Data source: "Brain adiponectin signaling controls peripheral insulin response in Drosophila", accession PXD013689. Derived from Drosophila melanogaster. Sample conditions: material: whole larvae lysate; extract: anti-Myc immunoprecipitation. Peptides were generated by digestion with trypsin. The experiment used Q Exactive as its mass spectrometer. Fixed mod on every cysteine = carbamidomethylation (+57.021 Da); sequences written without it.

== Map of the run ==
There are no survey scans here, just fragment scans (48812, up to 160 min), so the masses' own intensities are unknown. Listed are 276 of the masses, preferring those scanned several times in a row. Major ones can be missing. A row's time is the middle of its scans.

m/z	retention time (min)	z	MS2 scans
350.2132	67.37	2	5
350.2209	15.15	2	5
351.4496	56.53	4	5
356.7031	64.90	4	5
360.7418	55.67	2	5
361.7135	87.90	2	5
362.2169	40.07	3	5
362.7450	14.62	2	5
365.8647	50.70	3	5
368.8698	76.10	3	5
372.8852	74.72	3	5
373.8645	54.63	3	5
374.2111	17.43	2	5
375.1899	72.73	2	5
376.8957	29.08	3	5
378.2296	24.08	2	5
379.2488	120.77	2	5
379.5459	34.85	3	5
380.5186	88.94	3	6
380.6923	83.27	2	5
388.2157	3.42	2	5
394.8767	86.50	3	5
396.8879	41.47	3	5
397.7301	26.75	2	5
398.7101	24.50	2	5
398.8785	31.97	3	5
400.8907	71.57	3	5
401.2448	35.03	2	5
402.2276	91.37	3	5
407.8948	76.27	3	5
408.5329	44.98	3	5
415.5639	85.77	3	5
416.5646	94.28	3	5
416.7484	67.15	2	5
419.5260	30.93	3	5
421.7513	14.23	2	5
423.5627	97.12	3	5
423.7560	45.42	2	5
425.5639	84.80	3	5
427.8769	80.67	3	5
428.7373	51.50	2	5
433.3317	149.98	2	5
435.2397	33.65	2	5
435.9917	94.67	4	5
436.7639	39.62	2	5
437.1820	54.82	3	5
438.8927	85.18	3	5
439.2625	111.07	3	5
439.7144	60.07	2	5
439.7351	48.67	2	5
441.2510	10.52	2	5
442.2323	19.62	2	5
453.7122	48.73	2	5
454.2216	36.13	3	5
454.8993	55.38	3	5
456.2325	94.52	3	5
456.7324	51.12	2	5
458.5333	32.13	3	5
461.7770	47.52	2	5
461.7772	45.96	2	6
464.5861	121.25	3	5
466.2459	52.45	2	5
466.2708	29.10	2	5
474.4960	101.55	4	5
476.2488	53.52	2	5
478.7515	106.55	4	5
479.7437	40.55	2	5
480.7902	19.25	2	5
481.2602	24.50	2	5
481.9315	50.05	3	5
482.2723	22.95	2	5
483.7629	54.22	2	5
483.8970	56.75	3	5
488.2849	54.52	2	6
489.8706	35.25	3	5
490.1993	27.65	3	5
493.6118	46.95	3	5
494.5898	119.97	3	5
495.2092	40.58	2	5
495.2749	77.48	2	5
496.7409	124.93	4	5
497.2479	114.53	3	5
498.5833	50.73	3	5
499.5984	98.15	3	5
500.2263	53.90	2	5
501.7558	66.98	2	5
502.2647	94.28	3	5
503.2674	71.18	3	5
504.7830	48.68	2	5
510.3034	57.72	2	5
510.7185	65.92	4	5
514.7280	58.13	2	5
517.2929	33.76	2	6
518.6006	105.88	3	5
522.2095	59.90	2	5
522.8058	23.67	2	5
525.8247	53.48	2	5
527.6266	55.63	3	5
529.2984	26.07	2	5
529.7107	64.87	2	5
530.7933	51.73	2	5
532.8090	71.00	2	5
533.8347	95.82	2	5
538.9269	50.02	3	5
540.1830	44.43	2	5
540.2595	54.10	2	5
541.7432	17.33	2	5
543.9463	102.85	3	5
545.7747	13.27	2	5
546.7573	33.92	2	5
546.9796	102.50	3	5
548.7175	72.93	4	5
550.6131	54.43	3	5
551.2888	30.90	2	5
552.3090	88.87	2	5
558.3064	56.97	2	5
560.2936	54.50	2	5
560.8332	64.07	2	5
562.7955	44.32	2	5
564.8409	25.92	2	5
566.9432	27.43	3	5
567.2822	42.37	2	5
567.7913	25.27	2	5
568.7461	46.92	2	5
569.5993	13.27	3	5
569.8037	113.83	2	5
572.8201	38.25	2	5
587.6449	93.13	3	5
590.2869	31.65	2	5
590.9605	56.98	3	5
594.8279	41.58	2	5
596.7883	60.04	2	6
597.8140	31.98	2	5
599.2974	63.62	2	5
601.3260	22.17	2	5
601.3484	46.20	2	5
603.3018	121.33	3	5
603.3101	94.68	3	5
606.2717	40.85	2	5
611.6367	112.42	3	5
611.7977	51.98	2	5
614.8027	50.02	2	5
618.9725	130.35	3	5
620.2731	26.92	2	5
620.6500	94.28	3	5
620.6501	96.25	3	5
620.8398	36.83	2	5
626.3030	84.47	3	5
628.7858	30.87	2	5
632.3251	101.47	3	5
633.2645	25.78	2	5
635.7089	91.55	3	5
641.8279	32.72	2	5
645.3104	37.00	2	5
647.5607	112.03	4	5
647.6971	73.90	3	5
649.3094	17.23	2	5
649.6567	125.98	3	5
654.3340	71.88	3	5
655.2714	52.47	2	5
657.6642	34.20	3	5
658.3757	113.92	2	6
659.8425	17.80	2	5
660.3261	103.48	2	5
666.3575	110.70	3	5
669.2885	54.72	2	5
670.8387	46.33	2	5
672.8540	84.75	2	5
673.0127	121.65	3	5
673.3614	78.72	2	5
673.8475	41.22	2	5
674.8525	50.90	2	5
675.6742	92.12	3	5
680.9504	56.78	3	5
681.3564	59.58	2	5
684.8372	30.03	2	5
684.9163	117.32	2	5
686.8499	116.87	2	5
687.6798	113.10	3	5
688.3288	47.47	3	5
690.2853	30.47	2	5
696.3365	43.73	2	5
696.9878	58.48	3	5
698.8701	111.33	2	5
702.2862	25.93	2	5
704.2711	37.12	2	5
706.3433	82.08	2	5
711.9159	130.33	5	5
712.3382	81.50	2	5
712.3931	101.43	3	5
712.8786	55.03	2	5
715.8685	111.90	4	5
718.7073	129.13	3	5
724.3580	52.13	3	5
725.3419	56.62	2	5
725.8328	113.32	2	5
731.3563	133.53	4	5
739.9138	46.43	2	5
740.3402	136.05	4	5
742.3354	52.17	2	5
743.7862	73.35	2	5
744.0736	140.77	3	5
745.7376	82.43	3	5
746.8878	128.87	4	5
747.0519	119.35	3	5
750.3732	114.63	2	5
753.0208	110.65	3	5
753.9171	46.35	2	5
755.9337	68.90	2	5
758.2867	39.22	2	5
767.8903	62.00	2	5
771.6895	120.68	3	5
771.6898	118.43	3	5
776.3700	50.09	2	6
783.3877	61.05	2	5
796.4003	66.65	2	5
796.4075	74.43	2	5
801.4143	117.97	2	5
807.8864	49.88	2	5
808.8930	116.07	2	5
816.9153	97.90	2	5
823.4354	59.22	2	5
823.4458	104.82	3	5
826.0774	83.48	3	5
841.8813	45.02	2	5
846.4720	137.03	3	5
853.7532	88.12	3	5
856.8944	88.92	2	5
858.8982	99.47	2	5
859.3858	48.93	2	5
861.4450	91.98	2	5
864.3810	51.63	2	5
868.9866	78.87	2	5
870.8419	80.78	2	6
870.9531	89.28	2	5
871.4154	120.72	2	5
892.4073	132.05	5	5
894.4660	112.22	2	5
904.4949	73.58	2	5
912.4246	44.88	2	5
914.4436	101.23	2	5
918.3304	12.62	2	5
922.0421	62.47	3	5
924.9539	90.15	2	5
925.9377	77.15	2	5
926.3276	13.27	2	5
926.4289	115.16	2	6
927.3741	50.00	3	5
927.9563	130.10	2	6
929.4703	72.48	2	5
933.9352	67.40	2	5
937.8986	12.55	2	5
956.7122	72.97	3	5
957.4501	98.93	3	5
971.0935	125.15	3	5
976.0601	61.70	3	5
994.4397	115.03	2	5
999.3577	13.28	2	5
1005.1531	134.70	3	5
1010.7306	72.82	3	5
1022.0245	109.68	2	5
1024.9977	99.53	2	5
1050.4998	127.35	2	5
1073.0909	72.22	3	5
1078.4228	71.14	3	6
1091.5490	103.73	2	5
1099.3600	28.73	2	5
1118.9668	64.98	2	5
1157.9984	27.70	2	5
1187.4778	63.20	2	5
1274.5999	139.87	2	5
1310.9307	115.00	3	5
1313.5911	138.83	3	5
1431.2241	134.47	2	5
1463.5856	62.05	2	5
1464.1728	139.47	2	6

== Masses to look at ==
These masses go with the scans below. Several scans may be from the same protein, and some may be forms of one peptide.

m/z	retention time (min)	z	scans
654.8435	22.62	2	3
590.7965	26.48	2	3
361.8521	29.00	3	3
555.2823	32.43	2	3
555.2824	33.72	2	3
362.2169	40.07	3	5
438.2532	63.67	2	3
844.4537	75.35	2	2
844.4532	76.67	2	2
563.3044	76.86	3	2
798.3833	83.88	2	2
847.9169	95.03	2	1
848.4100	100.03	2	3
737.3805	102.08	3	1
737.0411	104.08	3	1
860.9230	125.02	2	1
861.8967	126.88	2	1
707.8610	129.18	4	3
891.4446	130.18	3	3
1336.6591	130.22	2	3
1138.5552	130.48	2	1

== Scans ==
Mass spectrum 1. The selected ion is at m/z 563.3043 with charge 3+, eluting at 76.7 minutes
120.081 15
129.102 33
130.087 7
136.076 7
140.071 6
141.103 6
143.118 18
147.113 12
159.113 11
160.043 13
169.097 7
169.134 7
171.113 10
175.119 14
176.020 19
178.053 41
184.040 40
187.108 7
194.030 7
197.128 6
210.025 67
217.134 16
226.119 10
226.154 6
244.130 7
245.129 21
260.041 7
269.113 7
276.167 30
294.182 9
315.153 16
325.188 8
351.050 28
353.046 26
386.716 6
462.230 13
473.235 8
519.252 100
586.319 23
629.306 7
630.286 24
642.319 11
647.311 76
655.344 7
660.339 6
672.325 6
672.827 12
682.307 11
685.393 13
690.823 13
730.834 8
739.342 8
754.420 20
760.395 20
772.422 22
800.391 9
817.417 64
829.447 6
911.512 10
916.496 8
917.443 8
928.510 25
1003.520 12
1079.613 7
Peptide call: ATKGDIVSVGLQGGETR
P(correct): 0.99
Protein: a variant or close relative of Myosin heavy chain, muscle (Mhc, P05661)
Ion assignments: {"GL-CO internal": 143.118, "VS-CO internal": 159.113, "VS-H2O internal": 169.097, "GL internal": 171.113, "y1": 175.119, "VS internal": 187.108, "SVG-H2O internal": 226.119, "SVG internal": 244.130, "y2": 276.167, "y6-H2O++": 315.153, "b8++": 386.716, "y4": 462.230, "b5": 473.235, "y5": 519.252, "b6": 586.319, "y6-H2O": 629.306, "y6-NH3": 630.286, "y6": 647.311, "b7": 685.393, "b8-H2O": 754.420, "y7": 760.395, "b8": 772.422, "y8-NH3": 800.391, "y8": 817.417, "y9": 916.496, "b10": 928.510, "y10": 1003.520}

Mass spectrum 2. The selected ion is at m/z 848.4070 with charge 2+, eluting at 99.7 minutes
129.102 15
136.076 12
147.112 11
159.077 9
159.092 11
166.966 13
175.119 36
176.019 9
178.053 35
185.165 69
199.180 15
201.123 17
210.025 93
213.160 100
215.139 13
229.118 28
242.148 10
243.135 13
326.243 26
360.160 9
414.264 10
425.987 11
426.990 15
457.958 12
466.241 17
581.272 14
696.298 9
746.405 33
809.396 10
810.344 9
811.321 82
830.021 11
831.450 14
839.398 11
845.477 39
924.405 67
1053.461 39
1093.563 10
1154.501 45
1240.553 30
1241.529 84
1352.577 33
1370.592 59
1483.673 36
Peptide call: VLIESTELN(deam)DDQYR
P(correct): 0.99
Protein: a variant or close relative of Myosin heavy chain, muscle (Mhc, P05661)
Ion assignments: {"Imm-Y": 136.076, "y1": 175.119, "a2": 185.165, "LN(deam)-CO internal": 201.123, "b2": 213.160, "IE-CO internal": 215.139, "LN(deam) internal": 229.118, "IE internal": 243.135, "b3": 326.243, "y3": 466.241, "y4": 581.272, "y5": 696.298, "y6": 811.321, "prec-H2O++": 839.398, "y7": 924.405, "y8": 1053.461, "y9": 1154.501, "y10": 1241.529, "y11-H2O": 1352.577, "y11": 1370.592, "y12": 1483.673}

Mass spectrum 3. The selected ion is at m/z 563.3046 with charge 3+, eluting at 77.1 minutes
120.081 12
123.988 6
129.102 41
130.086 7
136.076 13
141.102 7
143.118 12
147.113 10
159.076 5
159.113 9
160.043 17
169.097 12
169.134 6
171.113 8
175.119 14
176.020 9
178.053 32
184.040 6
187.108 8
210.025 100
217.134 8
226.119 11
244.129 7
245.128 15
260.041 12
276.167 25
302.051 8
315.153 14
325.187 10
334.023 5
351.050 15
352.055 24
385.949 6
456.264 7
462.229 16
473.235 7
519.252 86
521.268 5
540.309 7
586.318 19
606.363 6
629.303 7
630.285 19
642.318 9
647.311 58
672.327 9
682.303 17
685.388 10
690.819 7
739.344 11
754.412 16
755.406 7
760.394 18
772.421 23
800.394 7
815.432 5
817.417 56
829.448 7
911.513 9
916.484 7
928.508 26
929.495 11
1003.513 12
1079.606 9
Same precursor as scan 1 and at about the same time. The peaks in common include scan 1's y2, y4, y5, y6, y7, y8, y9 and y10.
Peptide call: ATKGDIVSVGLQGGETR
P(correct): 0.99
Protein: a variant or close relative of Myosin heavy chain, muscle (Mhc, P05661)
Ion assignments: {"GL-CO internal": 143.118, "VS-CO internal": 159.113, "VS-H2O internal": 169.097, "GL internal": 171.113, "y1": 175.119, "VS internal": 187.108, "SVG-H2O internal": 226.119, "SVG internal": 244.129, "y2": 276.167, "y6-H2O++": 315.153, "y4": 462.229, "b5": 473.235, "y5": 519.252, "b6": 586.318, "y6-H2O": 629.303, "y6-NH3": 630.285, "y6": 647.311, "b7": 685.388, "b8-H2O": 754.412, "y7": 760.394, "b8": 772.421, "y8-NH3": 800.394, "y8": 817.417, "y9": 916.484, "b10": 928.508, "y10": 1003.513}

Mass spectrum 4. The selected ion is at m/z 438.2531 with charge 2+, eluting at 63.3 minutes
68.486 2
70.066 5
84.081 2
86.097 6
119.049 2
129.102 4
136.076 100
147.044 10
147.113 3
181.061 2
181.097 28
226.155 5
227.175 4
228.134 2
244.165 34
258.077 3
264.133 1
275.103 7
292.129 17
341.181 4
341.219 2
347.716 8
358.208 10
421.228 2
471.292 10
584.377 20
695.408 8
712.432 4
Peptide call: YQILNPK
P(correct): 0.99
Protein: a variant or close relative of Myosin heavy chain, muscle (Mhc, P05661)
Ion assignments: {"Imm-P": 70.066, "Imm-K-NH3": 84.081, "Imm-L/I": 86.097, "y1-H2O": 129.102, "Imm-Y": 136.076, "y1": 147.113, "y2-H2O": 226.155, "IL internal": 227.175, "LN internal": 228.134, "y2": 244.165, "a2": 264.133, "b2-NH3": 275.103, "b2": 292.129, "y3-NH3": 341.181, "ILN internal": 341.219, "y3": 358.208, "y4": 471.292, "y5": 584.377, "y6-NH3": 695.408, "y6": 712.432}

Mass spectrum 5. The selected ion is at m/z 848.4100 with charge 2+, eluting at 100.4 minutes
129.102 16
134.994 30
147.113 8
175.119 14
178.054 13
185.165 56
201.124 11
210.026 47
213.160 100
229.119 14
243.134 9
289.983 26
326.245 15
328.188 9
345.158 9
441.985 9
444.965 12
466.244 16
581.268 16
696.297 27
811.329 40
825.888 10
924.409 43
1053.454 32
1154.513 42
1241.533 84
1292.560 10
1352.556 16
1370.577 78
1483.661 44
Same precursor as scan 2. Recurring here: that scan's y4, y5, y6, y7, y8, y10, y11 and y12.
Peptide call: VLIESTELN(deam)DDQYR
P(correct): 0.99
Protein: a variant or close relative of Myosin heavy chain, muscle (Mhc, P05661)
Ion assignments: {"y1": 175.119, "a2": 185.165, "LN(deam)-CO internal": 201.124, "b2": 213.160, "LN(deam) internal": 229.119, "IE internal": 243.134, "b3": 326.245, "y3": 466.244, "y4": 581.268, "y5": 696.297, "y6": 811.329, "y7": 924.409, "y8": 1053.454, "y10": 1241.533, "y11-H2O": 1352.556, "y11": 1370.577, "y12": 1483.661}

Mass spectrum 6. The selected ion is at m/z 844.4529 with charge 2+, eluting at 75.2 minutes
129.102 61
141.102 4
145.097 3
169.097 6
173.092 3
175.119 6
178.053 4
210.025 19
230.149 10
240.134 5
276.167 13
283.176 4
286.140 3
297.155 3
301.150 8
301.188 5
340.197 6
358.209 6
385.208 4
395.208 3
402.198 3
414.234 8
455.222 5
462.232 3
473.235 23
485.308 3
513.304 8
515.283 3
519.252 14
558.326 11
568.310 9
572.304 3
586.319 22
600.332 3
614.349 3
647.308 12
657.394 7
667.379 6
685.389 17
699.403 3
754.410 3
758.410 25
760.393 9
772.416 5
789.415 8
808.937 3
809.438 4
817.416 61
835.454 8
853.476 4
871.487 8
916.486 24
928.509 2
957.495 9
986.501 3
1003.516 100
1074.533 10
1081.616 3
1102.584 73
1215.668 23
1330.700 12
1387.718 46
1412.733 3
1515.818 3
The same neutral mass as scan 1, in a different charge state. Recurring here: scan 1's y2, y4, y5, y6, y7, y8, y9 and y10.
Peptide call: ATKGDIVSVGLQGGETR
P(correct): 0.99
Protein: a variant or close relative of Myosin heavy chain, muscle (Mhc, P05661)
Ion assignments: {"a2": 145.097, "b2": 173.092, "y1": 175.119, "TK internal": 230.149, "y2": 276.167, "b3-H2O": 283.176, "GDI internal": 286.140, "KGD internal": 301.150, "b3": 301.188, "b4-H2O": 340.197, "b4": 358.209, "GDIV internal": 385.208, "TKGD internal": 402.198, "KGDI internal": 414.234, "b5-H2O": 455.222, "y4": 462.232, "b5": 473.235, "y5": 519.252, "a6": 558.326, "b6-H2O": 568.310, "b6": 586.319, "y6": 647.308, "a7": 657.394, "b7-H2O": 667.379, "b7": 685.389, "b8-H2O": 754.410, "y15++": 758.410, "y7": 760.393, "b8": 772.416, "y16++": 808.937, "y16++ isotope": 809.438, "y8": 817.416, "prec-H2O++": 835.454, "b9-H2O": 853.476, "b9": 871.487, "y9": 916.486, "b10": 928.509, "y10": 1003.516, "y11": 1102.584, "y12": 1215.668, "y13": 1330.700, "y14": 1387.718, "b15": 1412.733, "y15": 1515.818}

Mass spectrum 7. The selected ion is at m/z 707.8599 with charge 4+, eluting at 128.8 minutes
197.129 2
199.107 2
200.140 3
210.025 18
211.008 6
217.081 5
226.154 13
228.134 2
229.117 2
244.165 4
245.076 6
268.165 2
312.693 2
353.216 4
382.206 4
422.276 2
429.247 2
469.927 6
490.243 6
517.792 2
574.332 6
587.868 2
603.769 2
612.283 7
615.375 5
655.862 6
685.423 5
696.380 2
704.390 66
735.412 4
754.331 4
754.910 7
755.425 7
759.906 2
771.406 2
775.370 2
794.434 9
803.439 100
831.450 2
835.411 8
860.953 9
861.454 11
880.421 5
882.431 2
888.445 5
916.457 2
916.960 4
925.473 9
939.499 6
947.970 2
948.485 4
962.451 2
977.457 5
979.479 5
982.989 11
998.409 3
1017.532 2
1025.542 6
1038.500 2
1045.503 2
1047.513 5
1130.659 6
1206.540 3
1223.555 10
Peptide call: PKPVANQEDEDPTPYLFVSLEQRR
P(correct): 0.99
Protein: Myosin heavy chain, muscle (Mhc, P05661)
Ion assignments: {"PV internal": 197.129, "PT internal": 199.107, "ED-CO internal": 217.081, "b2": 226.154, "ED internal": 245.076, "PVA internal": 268.165, "PVAN internal": 382.206, "b4": 422.276, "y11+++": 469.927, "b9++": 490.243, "y8++": 517.792, "y9++": 574.332, "b11-NH3++": 603.769, "b11++": 612.283, "y10++": 655.862, "y11++": 704.390, "b7": 735.412, "y12++": 754.910, "y6-NH3": 771.406, "y13-H2O++": 794.434, "y13++": 803.439, "y14++": 860.953, "y14++ isotope": 861.454, "y15-H2O++": 916.457, "y15-NH3++": 916.960, "y15++": 925.473, "b9-NH3": 962.451, "b9": 979.479, "y16++": 982.989, "y8-NH3": 1017.532, "y17-H2O++": 1038.500, "y17++": 1047.513, "b11-NH3": 1206.540, "b11": 1223.555}

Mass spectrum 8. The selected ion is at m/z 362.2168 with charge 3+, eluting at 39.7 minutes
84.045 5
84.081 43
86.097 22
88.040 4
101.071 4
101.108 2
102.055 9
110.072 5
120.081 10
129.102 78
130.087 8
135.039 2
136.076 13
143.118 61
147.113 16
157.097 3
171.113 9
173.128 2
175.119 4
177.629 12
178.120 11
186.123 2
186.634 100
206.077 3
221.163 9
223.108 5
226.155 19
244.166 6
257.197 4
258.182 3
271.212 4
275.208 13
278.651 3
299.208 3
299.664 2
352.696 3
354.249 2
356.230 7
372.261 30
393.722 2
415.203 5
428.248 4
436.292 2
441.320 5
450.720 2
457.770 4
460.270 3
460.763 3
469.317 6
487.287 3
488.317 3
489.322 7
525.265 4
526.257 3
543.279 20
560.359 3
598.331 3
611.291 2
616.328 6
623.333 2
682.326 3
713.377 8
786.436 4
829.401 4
Peptide call: GIKGIEDPKK
P(correct): 0.99
Protein: a variant or close relative of Myosin heavy chain, muscle (Mhc, P05661)
Ion assignments: {"Imm-E-H2O": 84.045, "Imm-K-NH3": 84.081, "Imm-L/I": 86.097, "Imm-D": 88.040, "Imm-K": 101.108, "Imm-E": 102.055, "y1-H2O": 129.102, "y1-NH3": 130.087, "a2": 143.118, "y1": 147.113, "b2": 171.113, "y3-NH3++": 178.120, "KG internal": 186.123, "y3++": 186.634, "b5-H2O++": 226.155, "y2-H2O": 257.197, "y2-NH3": 258.182, "a3": 271.212, "y2": 275.208, "b3": 299.208, "y5-H2O++": 299.664, "y3-H2O": 354.249, "b4": 356.230, "y3": 372.261, "y7++": 393.722, "KGIE internal": 428.248, "a5": 441.320, "y8++": 457.770, "b9-H2O++": 460.763, "b5": 469.317, "y4": 487.287, "y5": 616.328, "b7": 713.377, "y7": 786.436}

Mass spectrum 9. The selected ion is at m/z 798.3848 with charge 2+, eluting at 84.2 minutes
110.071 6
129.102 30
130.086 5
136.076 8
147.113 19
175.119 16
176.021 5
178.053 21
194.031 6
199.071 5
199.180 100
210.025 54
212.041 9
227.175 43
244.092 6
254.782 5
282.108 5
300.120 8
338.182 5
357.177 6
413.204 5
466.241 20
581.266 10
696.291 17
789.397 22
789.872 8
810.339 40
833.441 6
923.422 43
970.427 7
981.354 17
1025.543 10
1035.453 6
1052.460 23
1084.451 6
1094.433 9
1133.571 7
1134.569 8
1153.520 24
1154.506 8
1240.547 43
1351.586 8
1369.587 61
Against scan 2, this peptide measures about 100.04 Da lighter. The peaks in common include scan 2's y1, y3, y4 and y5.
Peptide call: LIESTELNDDQYR
P(correct): 0.99
Protein: a variant or close relative of Myosin heavy chain, muscle (Mhc, P05661)
Ion assignments: {"Imm-Y": 136.076, "y1": 175.119, "a2": 199.180, "b2": 227.175, "DQ internal": 244.092, "y2": 338.182, "ELN internal": 357.177, "y3": 466.241, "y4": 581.266, "y5": 696.291, "prec-NH3++": 789.872, "y6": 810.339, "y7": 923.422, "y8": 1052.460, "y9": 1153.520, "y10": 1240.547, "y11-H2O": 1351.586, "y11": 1369.587}

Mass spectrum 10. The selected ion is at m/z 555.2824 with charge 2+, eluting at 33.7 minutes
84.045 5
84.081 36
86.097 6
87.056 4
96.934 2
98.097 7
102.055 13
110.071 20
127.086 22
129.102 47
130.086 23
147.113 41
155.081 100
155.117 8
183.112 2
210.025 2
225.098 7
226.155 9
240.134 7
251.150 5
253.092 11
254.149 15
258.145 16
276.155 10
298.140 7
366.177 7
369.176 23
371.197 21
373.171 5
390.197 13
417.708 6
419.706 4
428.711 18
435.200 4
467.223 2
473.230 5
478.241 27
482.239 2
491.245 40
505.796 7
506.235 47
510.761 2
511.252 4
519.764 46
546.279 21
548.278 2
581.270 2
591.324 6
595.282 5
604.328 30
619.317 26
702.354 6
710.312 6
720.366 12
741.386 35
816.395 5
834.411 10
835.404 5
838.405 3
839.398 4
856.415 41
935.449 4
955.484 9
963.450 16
Peptide call: (+26)-AGVDHITNEK
P(correct): 0.80
Other candidates: none of these [0.20]
Protein: a variant or close relative of Myosin heavy chain, muscle (Mhc, P05661), if the peptide is right
Ion assignments: {"Imm-E-H2O": 84.045, "Imm-K-NH3": 84.081, "Imm-L/I": 86.097, "Imm-N": 87.056, "Imm-E": 102.055, "Imm-H": 110.071, "a2": 127.086, "y1-H2O": 129.102, "y1-NH3": 130.086, "y1": 147.113, "b2": 155.081, "DH-CO internal": 225.098, "a3": 226.155, "HI internal": 251.150, "DH internal": 253.092, "b3": 254.149, "y2-H2O": 258.145, "y2": 276.155, "DHI internal": 366.177, "b4": 369.176, "y6++": 371.197, "y3-NH3": 373.171, "y3": 390.197, "b8++": 417.708, "y7-H2O++": 419.706, "y7++": 428.711, "DHIT internal": 467.223, "y4-H2O": 473.230, "y8++": 478.241, "y4": 491.245, "b5": 506.235, "prec-H2O++": 546.279, "a6": 591.324, "y5": 604.328, "b6": 619.317, "b7-H2O": 702.354, "b7": 720.366, "y6": 741.386, "b8-H2O": 816.395, "b8": 834.411, "y7-H2O": 838.405, "y7": 856.415, "y8": 955.484, "b9": 963.450}

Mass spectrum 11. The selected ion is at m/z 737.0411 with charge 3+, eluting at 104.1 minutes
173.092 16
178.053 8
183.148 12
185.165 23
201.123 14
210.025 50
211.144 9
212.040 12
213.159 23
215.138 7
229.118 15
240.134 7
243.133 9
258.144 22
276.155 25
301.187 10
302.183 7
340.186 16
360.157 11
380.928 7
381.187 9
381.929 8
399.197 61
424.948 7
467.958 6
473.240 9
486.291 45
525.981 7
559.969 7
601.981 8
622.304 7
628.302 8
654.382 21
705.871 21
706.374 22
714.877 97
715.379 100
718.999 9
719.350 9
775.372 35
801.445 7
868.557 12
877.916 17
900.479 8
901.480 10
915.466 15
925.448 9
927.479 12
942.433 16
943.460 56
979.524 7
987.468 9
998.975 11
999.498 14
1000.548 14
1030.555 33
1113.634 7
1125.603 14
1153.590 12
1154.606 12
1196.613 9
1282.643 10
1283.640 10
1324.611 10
Against scan 5, the neutral mass is about 513.30 Da heavier. Recurring here: scan 5's b2. Moved by the same mass: that scan's y3 to 979.524 (y8 here), y6 to 1324.611 (y11 here).
Peptide call: VLIESTELN(deam)DDQYRLGNTK
P(correct): 0.65
Other candidates: none of these [0.35]
Protein: a variant or close relative of Myosin heavy chain, muscle (Mhc, P05661), if the peptide is right
Ion assignments: {"y3-NH3++": 173.092, "a2": 185.165, "b2": 213.159, "y5-NH3++": 258.144, "y12++": 719.350, "y15++": 877.916, "y16++": 942.433, "y8": 979.524, "y17++": 998.975, "y11": 1324.611}

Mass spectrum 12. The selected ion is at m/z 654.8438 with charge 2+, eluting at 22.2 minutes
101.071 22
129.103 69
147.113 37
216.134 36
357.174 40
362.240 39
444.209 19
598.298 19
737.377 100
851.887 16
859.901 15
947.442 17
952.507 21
Peptide call: IDQSKPYDSKK
P(correct): 0.99
Protein: Myosin heavy chain, muscle (Mhc, P05661)
Ion assignments: {"Imm-Q": 101.071, "y1-H2O": 129.103, "y1": 147.113, "SK internal": 216.134, "b3": 357.174, "y3": 362.240, "b4": 444.209, "y10++": 598.298, "y6": 737.377, "b8": 947.442, "y8": 952.507}

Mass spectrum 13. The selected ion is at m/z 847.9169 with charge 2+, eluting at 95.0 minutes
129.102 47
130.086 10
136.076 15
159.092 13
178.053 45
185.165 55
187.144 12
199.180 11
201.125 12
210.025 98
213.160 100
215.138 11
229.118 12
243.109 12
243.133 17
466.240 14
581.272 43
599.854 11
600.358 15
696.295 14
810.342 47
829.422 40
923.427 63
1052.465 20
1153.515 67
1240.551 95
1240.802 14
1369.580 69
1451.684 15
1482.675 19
Against scan 2, the neutral mass is about 0.98 Da lighter. The peaks in common include scan 2's b2, y3, y4 and y5. Moved by the same mass: scan 2's y6 to 810.342, y7 to 923.427, y8 to 1052.465, y9 to 1153.515, y10 to 1240.551.
Peptide call: VLIESTELNDDQYR
P(correct): 0.99
Protein: a variant or close relative of Myosin heavy chain, muscle (Mhc, P05661)
Ion assignments: {"Imm-Y": 136.076, "a2": 185.165, "b2": 213.160, "IE-CO internal": 215.138, "IE internal": 243.133, "y3": 466.240, "y4": 581.272, "y5": 696.295, "y6": 810.342, "y7": 923.427, "y8": 1052.465, "y9": 1153.515, "y10": 1240.551, "y11": 1369.580, "y12": 1482.675}

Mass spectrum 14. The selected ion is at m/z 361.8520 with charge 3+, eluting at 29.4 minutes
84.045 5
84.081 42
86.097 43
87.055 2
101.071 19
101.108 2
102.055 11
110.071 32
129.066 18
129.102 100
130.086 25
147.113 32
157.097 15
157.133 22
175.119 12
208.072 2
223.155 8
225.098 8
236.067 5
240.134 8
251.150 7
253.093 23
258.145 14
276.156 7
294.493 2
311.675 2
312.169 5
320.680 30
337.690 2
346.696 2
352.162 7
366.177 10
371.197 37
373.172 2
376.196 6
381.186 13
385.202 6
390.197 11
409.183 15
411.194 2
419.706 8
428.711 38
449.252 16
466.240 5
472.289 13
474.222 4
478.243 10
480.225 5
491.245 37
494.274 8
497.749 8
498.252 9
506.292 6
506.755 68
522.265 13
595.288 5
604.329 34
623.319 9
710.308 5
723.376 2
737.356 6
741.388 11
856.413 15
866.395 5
Peptide call: AGVDHITNEK
P(correct): 0.99
Protein: a variant or close relative of Myosin heavy chain, muscle (Mhc, P05661)
Ion assignments: {"Imm-E-H2O": 84.045, "Imm-K-NH3": 84.081, "Imm-L/I": 86.097, "Imm-N": 87.055, "a2": 101.071, "Imm-K": 101.108, "Imm-E": 102.055, "Imm-H": 110.071, "b2": 129.066, "y1-H2O": 129.102, "y1-NH3": 130.086, "y1": 147.113, "GV internal": 157.097, "HI-CO internal": 223.155, "DH-CO internal": 225.098, "HI internal": 251.150, "DH internal": 253.093, "y2-H2O": 258.145, "y2": 276.156, "VDH internal": 352.162, "DHI internal": 366.177, "y6++": 371.197, "y3-NH3": 373.172, "y3": 390.197, "GVDH internal": 409.183, "y7-H2O++": 419.706, "y7++": 428.711, "HITN internal": 466.240, "y4-NH3": 474.222, "y8++": 478.243, "y4": 491.245, "y9-H2O++": 497.749, "y9-H2O++ isotope": 498.252, "y9++": 506.755, "y5": 604.329, "y6-H2O": 723.376, "y6": 741.388, "y7": 856.413}

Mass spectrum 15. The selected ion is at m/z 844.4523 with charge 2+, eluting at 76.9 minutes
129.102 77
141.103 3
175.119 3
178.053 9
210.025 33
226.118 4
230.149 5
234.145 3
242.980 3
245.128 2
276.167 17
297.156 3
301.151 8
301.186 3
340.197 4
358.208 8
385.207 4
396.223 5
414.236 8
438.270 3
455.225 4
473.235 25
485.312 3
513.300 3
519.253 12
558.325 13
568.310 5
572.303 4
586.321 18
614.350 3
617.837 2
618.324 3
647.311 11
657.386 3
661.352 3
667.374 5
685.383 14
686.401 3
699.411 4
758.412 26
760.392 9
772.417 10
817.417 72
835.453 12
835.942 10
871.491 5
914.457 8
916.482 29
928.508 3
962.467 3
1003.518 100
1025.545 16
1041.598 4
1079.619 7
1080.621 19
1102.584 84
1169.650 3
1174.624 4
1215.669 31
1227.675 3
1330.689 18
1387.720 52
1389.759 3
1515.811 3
Same neutral mass as scan 1, at another charge and at about the same time. Shared peaks include that scan's y1, y2, y5, y6, y7, y8, y9 and y10.
Peptide call: ATKGDIVSVGLQGGETR
P(correct): 0.99
Protein: a variant or close relative of Myosin heavy chain, muscle (Mhc, P05661)
Ion assignments: {"y1": 175.119, "TK internal": 230.149, "y2": 276.167, "KGD internal": 301.151, "b3": 301.186, "b4-H2O": 340.197, "b4": 358.208, "GDIV internal": 385.207, "KGDI internal": 414.236, "b5-H2O": 455.225, "b5": 473.235, "y5": 519.253, "a6": 558.325, "b6-H2O": 568.310, "b6": 586.321, "y6": 647.311, "b7-H2O": 667.374, "b7": 685.383, "y15++": 758.412, "y7": 760.392, "b8": 772.417, "y8": 817.417, "prec-H2O++": 835.453, "prec-NH3++": 835.942, "b9": 871.491, "y9": 916.482, "b10": 928.508, "y10": 1003.518, "b11": 1041.598, "y11": 1102.584, "b12": 1169.650, "y12": 1215.669, "y13": 1330.689, "y14": 1387.720, "y15": 1515.811}

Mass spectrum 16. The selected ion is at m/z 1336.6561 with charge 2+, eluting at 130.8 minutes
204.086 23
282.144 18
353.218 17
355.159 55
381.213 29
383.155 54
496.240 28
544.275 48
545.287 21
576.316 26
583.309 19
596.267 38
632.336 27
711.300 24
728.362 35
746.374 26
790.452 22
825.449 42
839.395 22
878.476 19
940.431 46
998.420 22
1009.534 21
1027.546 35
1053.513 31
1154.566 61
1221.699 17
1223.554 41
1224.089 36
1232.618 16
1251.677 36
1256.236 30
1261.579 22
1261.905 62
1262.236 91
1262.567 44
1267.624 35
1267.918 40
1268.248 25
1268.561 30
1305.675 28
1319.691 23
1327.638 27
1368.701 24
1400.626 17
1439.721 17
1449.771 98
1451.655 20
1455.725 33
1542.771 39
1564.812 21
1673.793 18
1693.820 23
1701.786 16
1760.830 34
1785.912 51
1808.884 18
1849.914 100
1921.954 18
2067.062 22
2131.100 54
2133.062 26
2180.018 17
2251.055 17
Peptide call: PKPVANQEDEDPTPYLFVSLEQR
P(correct): 0.90
Protein: Myosin heavy chain, muscle (Mhc, P05661)
Ion assignments: {"y5": 632.336, "y7": 878.476, "b11": 1223.554, "y21++": 1224.089, "y10": 1251.677, "y12": 1449.771, "y13": 1564.812, "y15": 1808.884, "y18": 2180.018, "y19": 2251.055}

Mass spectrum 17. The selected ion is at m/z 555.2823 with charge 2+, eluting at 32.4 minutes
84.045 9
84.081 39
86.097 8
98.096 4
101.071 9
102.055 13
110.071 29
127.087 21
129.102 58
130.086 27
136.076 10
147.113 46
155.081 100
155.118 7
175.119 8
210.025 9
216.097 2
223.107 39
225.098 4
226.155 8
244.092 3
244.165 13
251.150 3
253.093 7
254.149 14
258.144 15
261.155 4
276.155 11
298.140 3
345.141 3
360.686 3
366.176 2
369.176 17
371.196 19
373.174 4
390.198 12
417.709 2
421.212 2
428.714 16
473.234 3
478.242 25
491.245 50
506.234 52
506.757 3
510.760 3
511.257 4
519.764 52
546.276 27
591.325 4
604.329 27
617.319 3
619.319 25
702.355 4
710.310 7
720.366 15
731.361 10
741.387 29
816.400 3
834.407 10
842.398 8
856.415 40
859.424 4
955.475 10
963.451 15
Relative to scan 14, the neutral mass is about 26.02 Da heavier. The peaks in common include that scan's y4, y5, y6, y6++, y7, y7++, y8++ and y9++. Moved by the same mass: that scan's b2 to 155.081.
Peptide call: (+26)-AGVDHITNEK
P(correct): 0.85
Other candidates: none of these [0.15]
Protein: a variant or close relative of Myosin heavy chain, muscle (Mhc, P05661)
Ion assignments: {"Imm-E-H2O": 84.045, "Imm-K-NH3": 84.081, "Imm-L/I": 86.097, "Imm-E": 102.055, "Imm-H": 110.071, "a2": 127.087, "y1-H2O": 129.102, "y1-NH3": 130.086, "y1": 147.113, "b2": 155.081, "TN internal": 216.097, "DH-CO internal": 225.098, "a3": 226.155, "NE internal": 244.092, "HI internal": 251.150, "DH internal": 253.093, "b3": 254.149, "y2-H2O": 258.144, "y2": 276.155, "TNE internal": 345.141, "b7++": 360.686, "DHI internal": 366.176, "b4": 369.176, "y6++": 371.196, "y3-NH3": 373.174, "y3": 390.198, "b8++": 417.709, "y7++": 428.714, "y4-H2O": 473.234, "y8++": 478.242, "y4": 491.245, "b5": 506.234, "y9++": 506.757, "prec-H2O++": 546.276, "a6": 591.325, "y5": 604.329, "b6": 619.319, "b7-H2O": 702.355, "b7": 720.366, "y6": 741.387, "b8-H2O": 816.400, "b8": 834.407, "y7": 856.415, "y8": 955.475, "b9": 963.451}

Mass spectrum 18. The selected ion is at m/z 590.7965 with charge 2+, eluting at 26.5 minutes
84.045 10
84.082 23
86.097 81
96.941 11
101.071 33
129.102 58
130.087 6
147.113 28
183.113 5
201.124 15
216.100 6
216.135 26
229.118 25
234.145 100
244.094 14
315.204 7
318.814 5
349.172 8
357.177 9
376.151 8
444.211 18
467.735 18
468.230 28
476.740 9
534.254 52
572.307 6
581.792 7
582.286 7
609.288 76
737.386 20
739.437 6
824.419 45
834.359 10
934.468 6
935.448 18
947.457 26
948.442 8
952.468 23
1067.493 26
Against scan 12, the neutral mass is about 128.09 Da lighter. The peaks in common include that scan's b3, b4, b8 and y1. Shifted by that mass, divided by the ion's charge: scan 12's y3 to 234.145 (y2 here), y6 to 609.288 (y5 here), y8 to 824.419 (y7 here), y10++ to 534.254 (y9++ here).
Peptide call: IDQSKPYDSK
P(correct): 0.99
Protein: Myosin heavy chain, muscle (Mhc, P05661)
Ion assignments: {"Imm-Q-NH3": 84.045, "Imm-K-NH3": 84.082, "Imm-L/I": 86.097, "Imm-Q": 101.071, "y1-H2O": 129.102, "y1-NH3": 130.087, "y1": 147.113, "a2": 201.124, "QS internal": 216.100, "y2-H2O": 216.135, "b2": 229.118, "y2": 234.145, "DQ internal": 244.094, "y3": 349.172, "b3": 357.177, "PYD internal": 376.151, "b4": 444.211, "y8-H2O++": 467.735, "y8-NH3++": 468.230, "y8++": 476.740, "y9++": 534.254, "b5": 572.307, "prec-H2O++": 581.792, "prec-NH3++": 582.286, "y5": 609.288, "y6": 737.386, "y7": 824.419, "y8-H2O": 934.468, "y8-NH3": 935.448, "b8": 947.457, "y8": 952.468, "y9": 1067.493}

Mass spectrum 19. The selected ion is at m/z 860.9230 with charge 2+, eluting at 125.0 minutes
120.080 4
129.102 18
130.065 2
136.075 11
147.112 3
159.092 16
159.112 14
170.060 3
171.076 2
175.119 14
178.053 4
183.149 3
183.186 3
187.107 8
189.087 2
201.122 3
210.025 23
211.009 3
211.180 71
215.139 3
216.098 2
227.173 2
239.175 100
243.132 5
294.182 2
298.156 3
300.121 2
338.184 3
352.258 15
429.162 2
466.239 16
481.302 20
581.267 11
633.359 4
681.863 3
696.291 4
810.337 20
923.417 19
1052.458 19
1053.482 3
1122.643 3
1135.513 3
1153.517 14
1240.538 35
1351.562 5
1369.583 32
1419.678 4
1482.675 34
Against scan 13, the neutral mass is about 26.01 Da heavier. The peaks in common include scan 13's y5, y6, y7, y8, y9, y10, y11 and y12. Moved by the same mass: that scan's b2 to 239.175.
Peptide call: (+26)-VLIESTELNDDQYR
P(correct): 0.85
Other candidates: none of these [0.15]
Protein: a variant or close relative of Myosin heavy chain, muscle (Mhc, P05661)
Ion assignments: {"Imm-Y": 136.075, "ST-H2O internal": 171.076, "y1": 175.119, "ST internal": 189.087, "a2": 211.180, "IE-CO internal": 215.139, "LI internal": 227.173, "b2": 239.175, "IE internal": 243.132, "y2": 338.184, "b3": 352.258, "y3": 466.239, "b4": 481.302, "y4": 581.267, "y5": 696.291, "y6": 810.337, "y7": 923.417, "y8": 1052.458, "y9-H2O": 1135.513, "y9": 1153.517, "y10": 1240.538, "y11-H2O": 1351.562, "y11": 1369.583, "y12": 1482.675}

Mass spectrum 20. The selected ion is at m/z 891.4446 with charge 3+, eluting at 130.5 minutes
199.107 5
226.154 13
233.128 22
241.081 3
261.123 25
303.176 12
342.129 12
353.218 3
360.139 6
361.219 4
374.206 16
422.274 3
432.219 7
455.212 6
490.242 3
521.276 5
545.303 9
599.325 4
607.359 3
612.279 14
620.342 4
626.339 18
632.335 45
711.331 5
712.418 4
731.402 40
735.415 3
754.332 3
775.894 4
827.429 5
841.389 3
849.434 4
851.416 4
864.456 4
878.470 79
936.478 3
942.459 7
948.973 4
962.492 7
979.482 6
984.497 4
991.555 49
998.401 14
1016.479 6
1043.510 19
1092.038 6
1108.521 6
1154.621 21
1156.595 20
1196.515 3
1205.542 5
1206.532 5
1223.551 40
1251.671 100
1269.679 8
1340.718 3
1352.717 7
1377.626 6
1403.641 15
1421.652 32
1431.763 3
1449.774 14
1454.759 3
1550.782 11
The same neutral mass as scan 16, at another charge and at about the same time. The peaks in common include that scan's b11, y5, y7, y10 and y12.
Peptide call: PKPVANQEDEDPTPYLFVSLEQR
P(correct): 0.99
Protein: Myosin heavy chain, muscle (Mhc, P05661)
Ion assignments: {"PT internal": 199.107, "b2": 226.154, "PY-CO internal": 233.128, "PY internal": 261.123, "y2": 303.176, "EDP internal": 342.129, "PYL internal": 374.206, "b4": 422.274, "y3": 432.219, "b9++": 490.242, "PYLF internal": 521.276, "y4": 545.303, "b6": 607.359, "b11++": 612.279, "PYLFV internal": 620.342, "y10++": 626.339, "y5": 632.335, "b13++": 711.331, "y6": 731.402, "b7": 735.415, "b15++": 841.389, "b8": 864.456, "y7": 878.470, "b9": 979.482, "y8": 991.555, "b10": 1108.521, "y9": 1154.621, "b11-H2O": 1205.542, "b11-NH3": 1206.532, "b11": 1223.551, "y10": 1251.671, "y11": 1352.717, "b13-H2O": 1403.641, "b13": 1421.652, "y12-H2O": 1431.763, "y12": 1449.774}

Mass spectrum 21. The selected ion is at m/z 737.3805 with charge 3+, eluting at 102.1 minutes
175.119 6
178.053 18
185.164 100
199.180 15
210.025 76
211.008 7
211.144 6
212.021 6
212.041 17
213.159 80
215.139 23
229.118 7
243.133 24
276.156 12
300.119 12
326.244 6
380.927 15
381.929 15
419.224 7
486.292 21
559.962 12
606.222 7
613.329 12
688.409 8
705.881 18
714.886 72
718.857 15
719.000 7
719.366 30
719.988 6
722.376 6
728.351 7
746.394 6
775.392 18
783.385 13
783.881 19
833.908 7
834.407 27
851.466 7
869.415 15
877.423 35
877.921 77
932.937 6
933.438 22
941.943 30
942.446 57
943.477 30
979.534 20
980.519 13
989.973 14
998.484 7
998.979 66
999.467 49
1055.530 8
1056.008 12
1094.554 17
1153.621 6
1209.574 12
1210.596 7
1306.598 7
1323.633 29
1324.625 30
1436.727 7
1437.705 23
Peptide call: VLIESTELNDDQYRLGNTK isolated at M+2
P(correct): 0.99
Protein: a variant or close relative of Myosin heavy chain, muscle (Mhc, P05661)
Ion assignments: {"a2": 185.164, "b2": 213.159, "b3": 326.244, "y4": 419.224, "y6": 688.409, "y12++": 718.857, "y12++ isotope": 719.366, "y13++": 783.385, "y13++ isotope": 783.881, "y14++": 833.908, "y14++ isotope": 834.407, "y7": 851.466, "y15++": 877.423, "y15++ isotope": 877.921, "y16-H2O++": 932.937, "y16-NH3++": 933.438, "y16++": 941.943, "y16++ isotope": 942.446, "y8": 979.534, "y17-NH3++": 989.973, "y17++": 998.484, "y17++ isotope": 998.979, "y9": 1094.554, "y10": 1209.574, "y11-NH3": 1306.598, "y11": 1323.633, "y11 isotope": 1324.625, "y12": 1436.727}

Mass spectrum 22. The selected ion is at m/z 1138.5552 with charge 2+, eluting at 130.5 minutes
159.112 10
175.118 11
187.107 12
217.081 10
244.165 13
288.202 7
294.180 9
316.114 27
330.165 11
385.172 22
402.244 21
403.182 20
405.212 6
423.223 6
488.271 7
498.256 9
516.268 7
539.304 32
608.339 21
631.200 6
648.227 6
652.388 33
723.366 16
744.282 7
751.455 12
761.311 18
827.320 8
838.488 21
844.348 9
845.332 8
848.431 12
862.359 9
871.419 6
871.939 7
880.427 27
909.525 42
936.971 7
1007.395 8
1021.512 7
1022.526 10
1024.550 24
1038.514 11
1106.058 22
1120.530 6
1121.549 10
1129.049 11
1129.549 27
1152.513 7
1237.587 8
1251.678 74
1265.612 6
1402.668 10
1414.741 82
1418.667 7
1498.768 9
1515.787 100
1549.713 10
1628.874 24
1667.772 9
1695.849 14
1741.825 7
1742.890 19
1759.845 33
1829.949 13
Peptide call: AEDMSNLTYLNDASVLHNLR
P(correct): 0.99
Protein: a variant or close relative of Myosin heavy chain, muscle (Mhc, P05661)
Ion assignments: {"SV-CO internal": 159.112, "y1": 175.118, "SV internal": 187.107, "y2": 288.202, "b3": 316.114, "y3": 402.244, "y4": 539.304, "b6-NH3": 631.200, "b6": 648.227, "y5": 652.388, "b7-NH3": 744.282, "y6": 751.455, "b7": 761.311, "y7": 838.488, "b8-H2O": 844.348, "b8-NH3": 845.332, "b8": 862.359, "y8": 909.525, "y9": 1024.550, "y18++": 1038.514, "prec-H2O++": 1129.549, "y11": 1251.678, "y12": 1414.741, "y13-NH3": 1498.768, "y13": 1515.787, "y14": 1628.874, "y16": 1829.949}

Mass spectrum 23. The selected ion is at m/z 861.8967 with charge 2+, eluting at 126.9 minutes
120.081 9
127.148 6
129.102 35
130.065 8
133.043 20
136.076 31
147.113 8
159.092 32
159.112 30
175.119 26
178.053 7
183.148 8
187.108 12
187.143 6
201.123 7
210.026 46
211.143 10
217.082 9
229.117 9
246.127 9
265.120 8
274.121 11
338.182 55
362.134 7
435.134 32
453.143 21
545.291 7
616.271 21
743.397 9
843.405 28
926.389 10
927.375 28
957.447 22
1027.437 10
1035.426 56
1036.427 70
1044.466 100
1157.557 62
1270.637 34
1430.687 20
Peptide call: EYCLLSNNIYDYR
P(correct): 0.99
Protein: a variant or close relative of Myosin heavy chain, muscle (Mhc, P05661)
Ion assignments: {"Imm-C(cam)": 133.043, "Imm-Y": 136.076, "y1": 175.119, "LS internal": 201.123, "CL-CO internal": 246.127, "a2": 265.120, "CL internal": 274.121, "y2": 338.182, "b3-H2O": 435.134, "b3": 453.143, "y4": 616.271, "y6": 843.405, "y7": 957.447, "y8-NH3": 1027.437, "y8": 1044.466, "y9": 1157.557, "y10": 1270.637, "y11": 1430.687}

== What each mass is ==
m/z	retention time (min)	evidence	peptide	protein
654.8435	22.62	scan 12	IDQSKPYDSKK	Mhc
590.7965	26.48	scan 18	IDQSKPYDSK	Mhc
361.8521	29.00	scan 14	AGVDHITNEK	a variant or close relative of Mhc
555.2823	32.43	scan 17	(+26)-AGVDHITNEK	a variant or close relative of Mhc
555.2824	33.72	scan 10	(+26)-AGVDHITNEK (uncertain)	a variant or close relative of Mhc, if the peptide is right
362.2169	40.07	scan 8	GIKGIEDPKK	a variant or close relative of Mhc
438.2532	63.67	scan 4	YQILNPK	a variant or close relative of Mhc
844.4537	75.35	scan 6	ATKGDIVSVGLQGGETR	a variant or close relative of Mhc
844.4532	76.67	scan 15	ATKGDIVSVGLQGGETR	a variant or close relative of Mhc
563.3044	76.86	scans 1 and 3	ATKGDIVSVGLQGGETR	a variant or close relative of Mhc
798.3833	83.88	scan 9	LIESTELNDDQYR	a variant or close relative of Mhc
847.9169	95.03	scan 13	VLIESTELNDDQYR	a variant or close relative of Mhc
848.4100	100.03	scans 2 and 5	VLIESTELN(deam)DDQYR	a variant or close relative of Mhc
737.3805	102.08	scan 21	VLIESTELNDDQYRLGNTK isolated at M+2	a variant or close relative of Mhc
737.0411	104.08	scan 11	VLIESTELN(deam)DDQYRLGNTK (uncertain)	a variant or close relative of Mhc, if the peptide is right
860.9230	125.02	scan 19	(+26)-VLIESTELNDDQYR	a variant or close relative of Mhc
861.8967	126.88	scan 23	EYCLLSNNIYDYR	a variant or close relative of Mhc
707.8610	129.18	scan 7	PKPVANQEDEDPTPYLFVSLEQRR	Mhc
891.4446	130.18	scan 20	PKPVANQEDEDPTPYLFVSLEQR	Mhc
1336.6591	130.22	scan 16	PKPVANQEDEDPTPYLFVSLEQR	Mhc
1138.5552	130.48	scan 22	AEDMSNLTYLNDASVLHNLR	a variant or close relative of Mhc

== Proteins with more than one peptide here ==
- Scans 1, 2, 3, 4, 5, 6, 7, 8, 9, 12, 13, 14, 15, 16, 17, 18, 19, 20, 21, 22 and 23: 13 peptides of Myosin heavy chain, muscle (Mhc, P05661) or of its close relatives. Scans 10 and 11 may belong here too.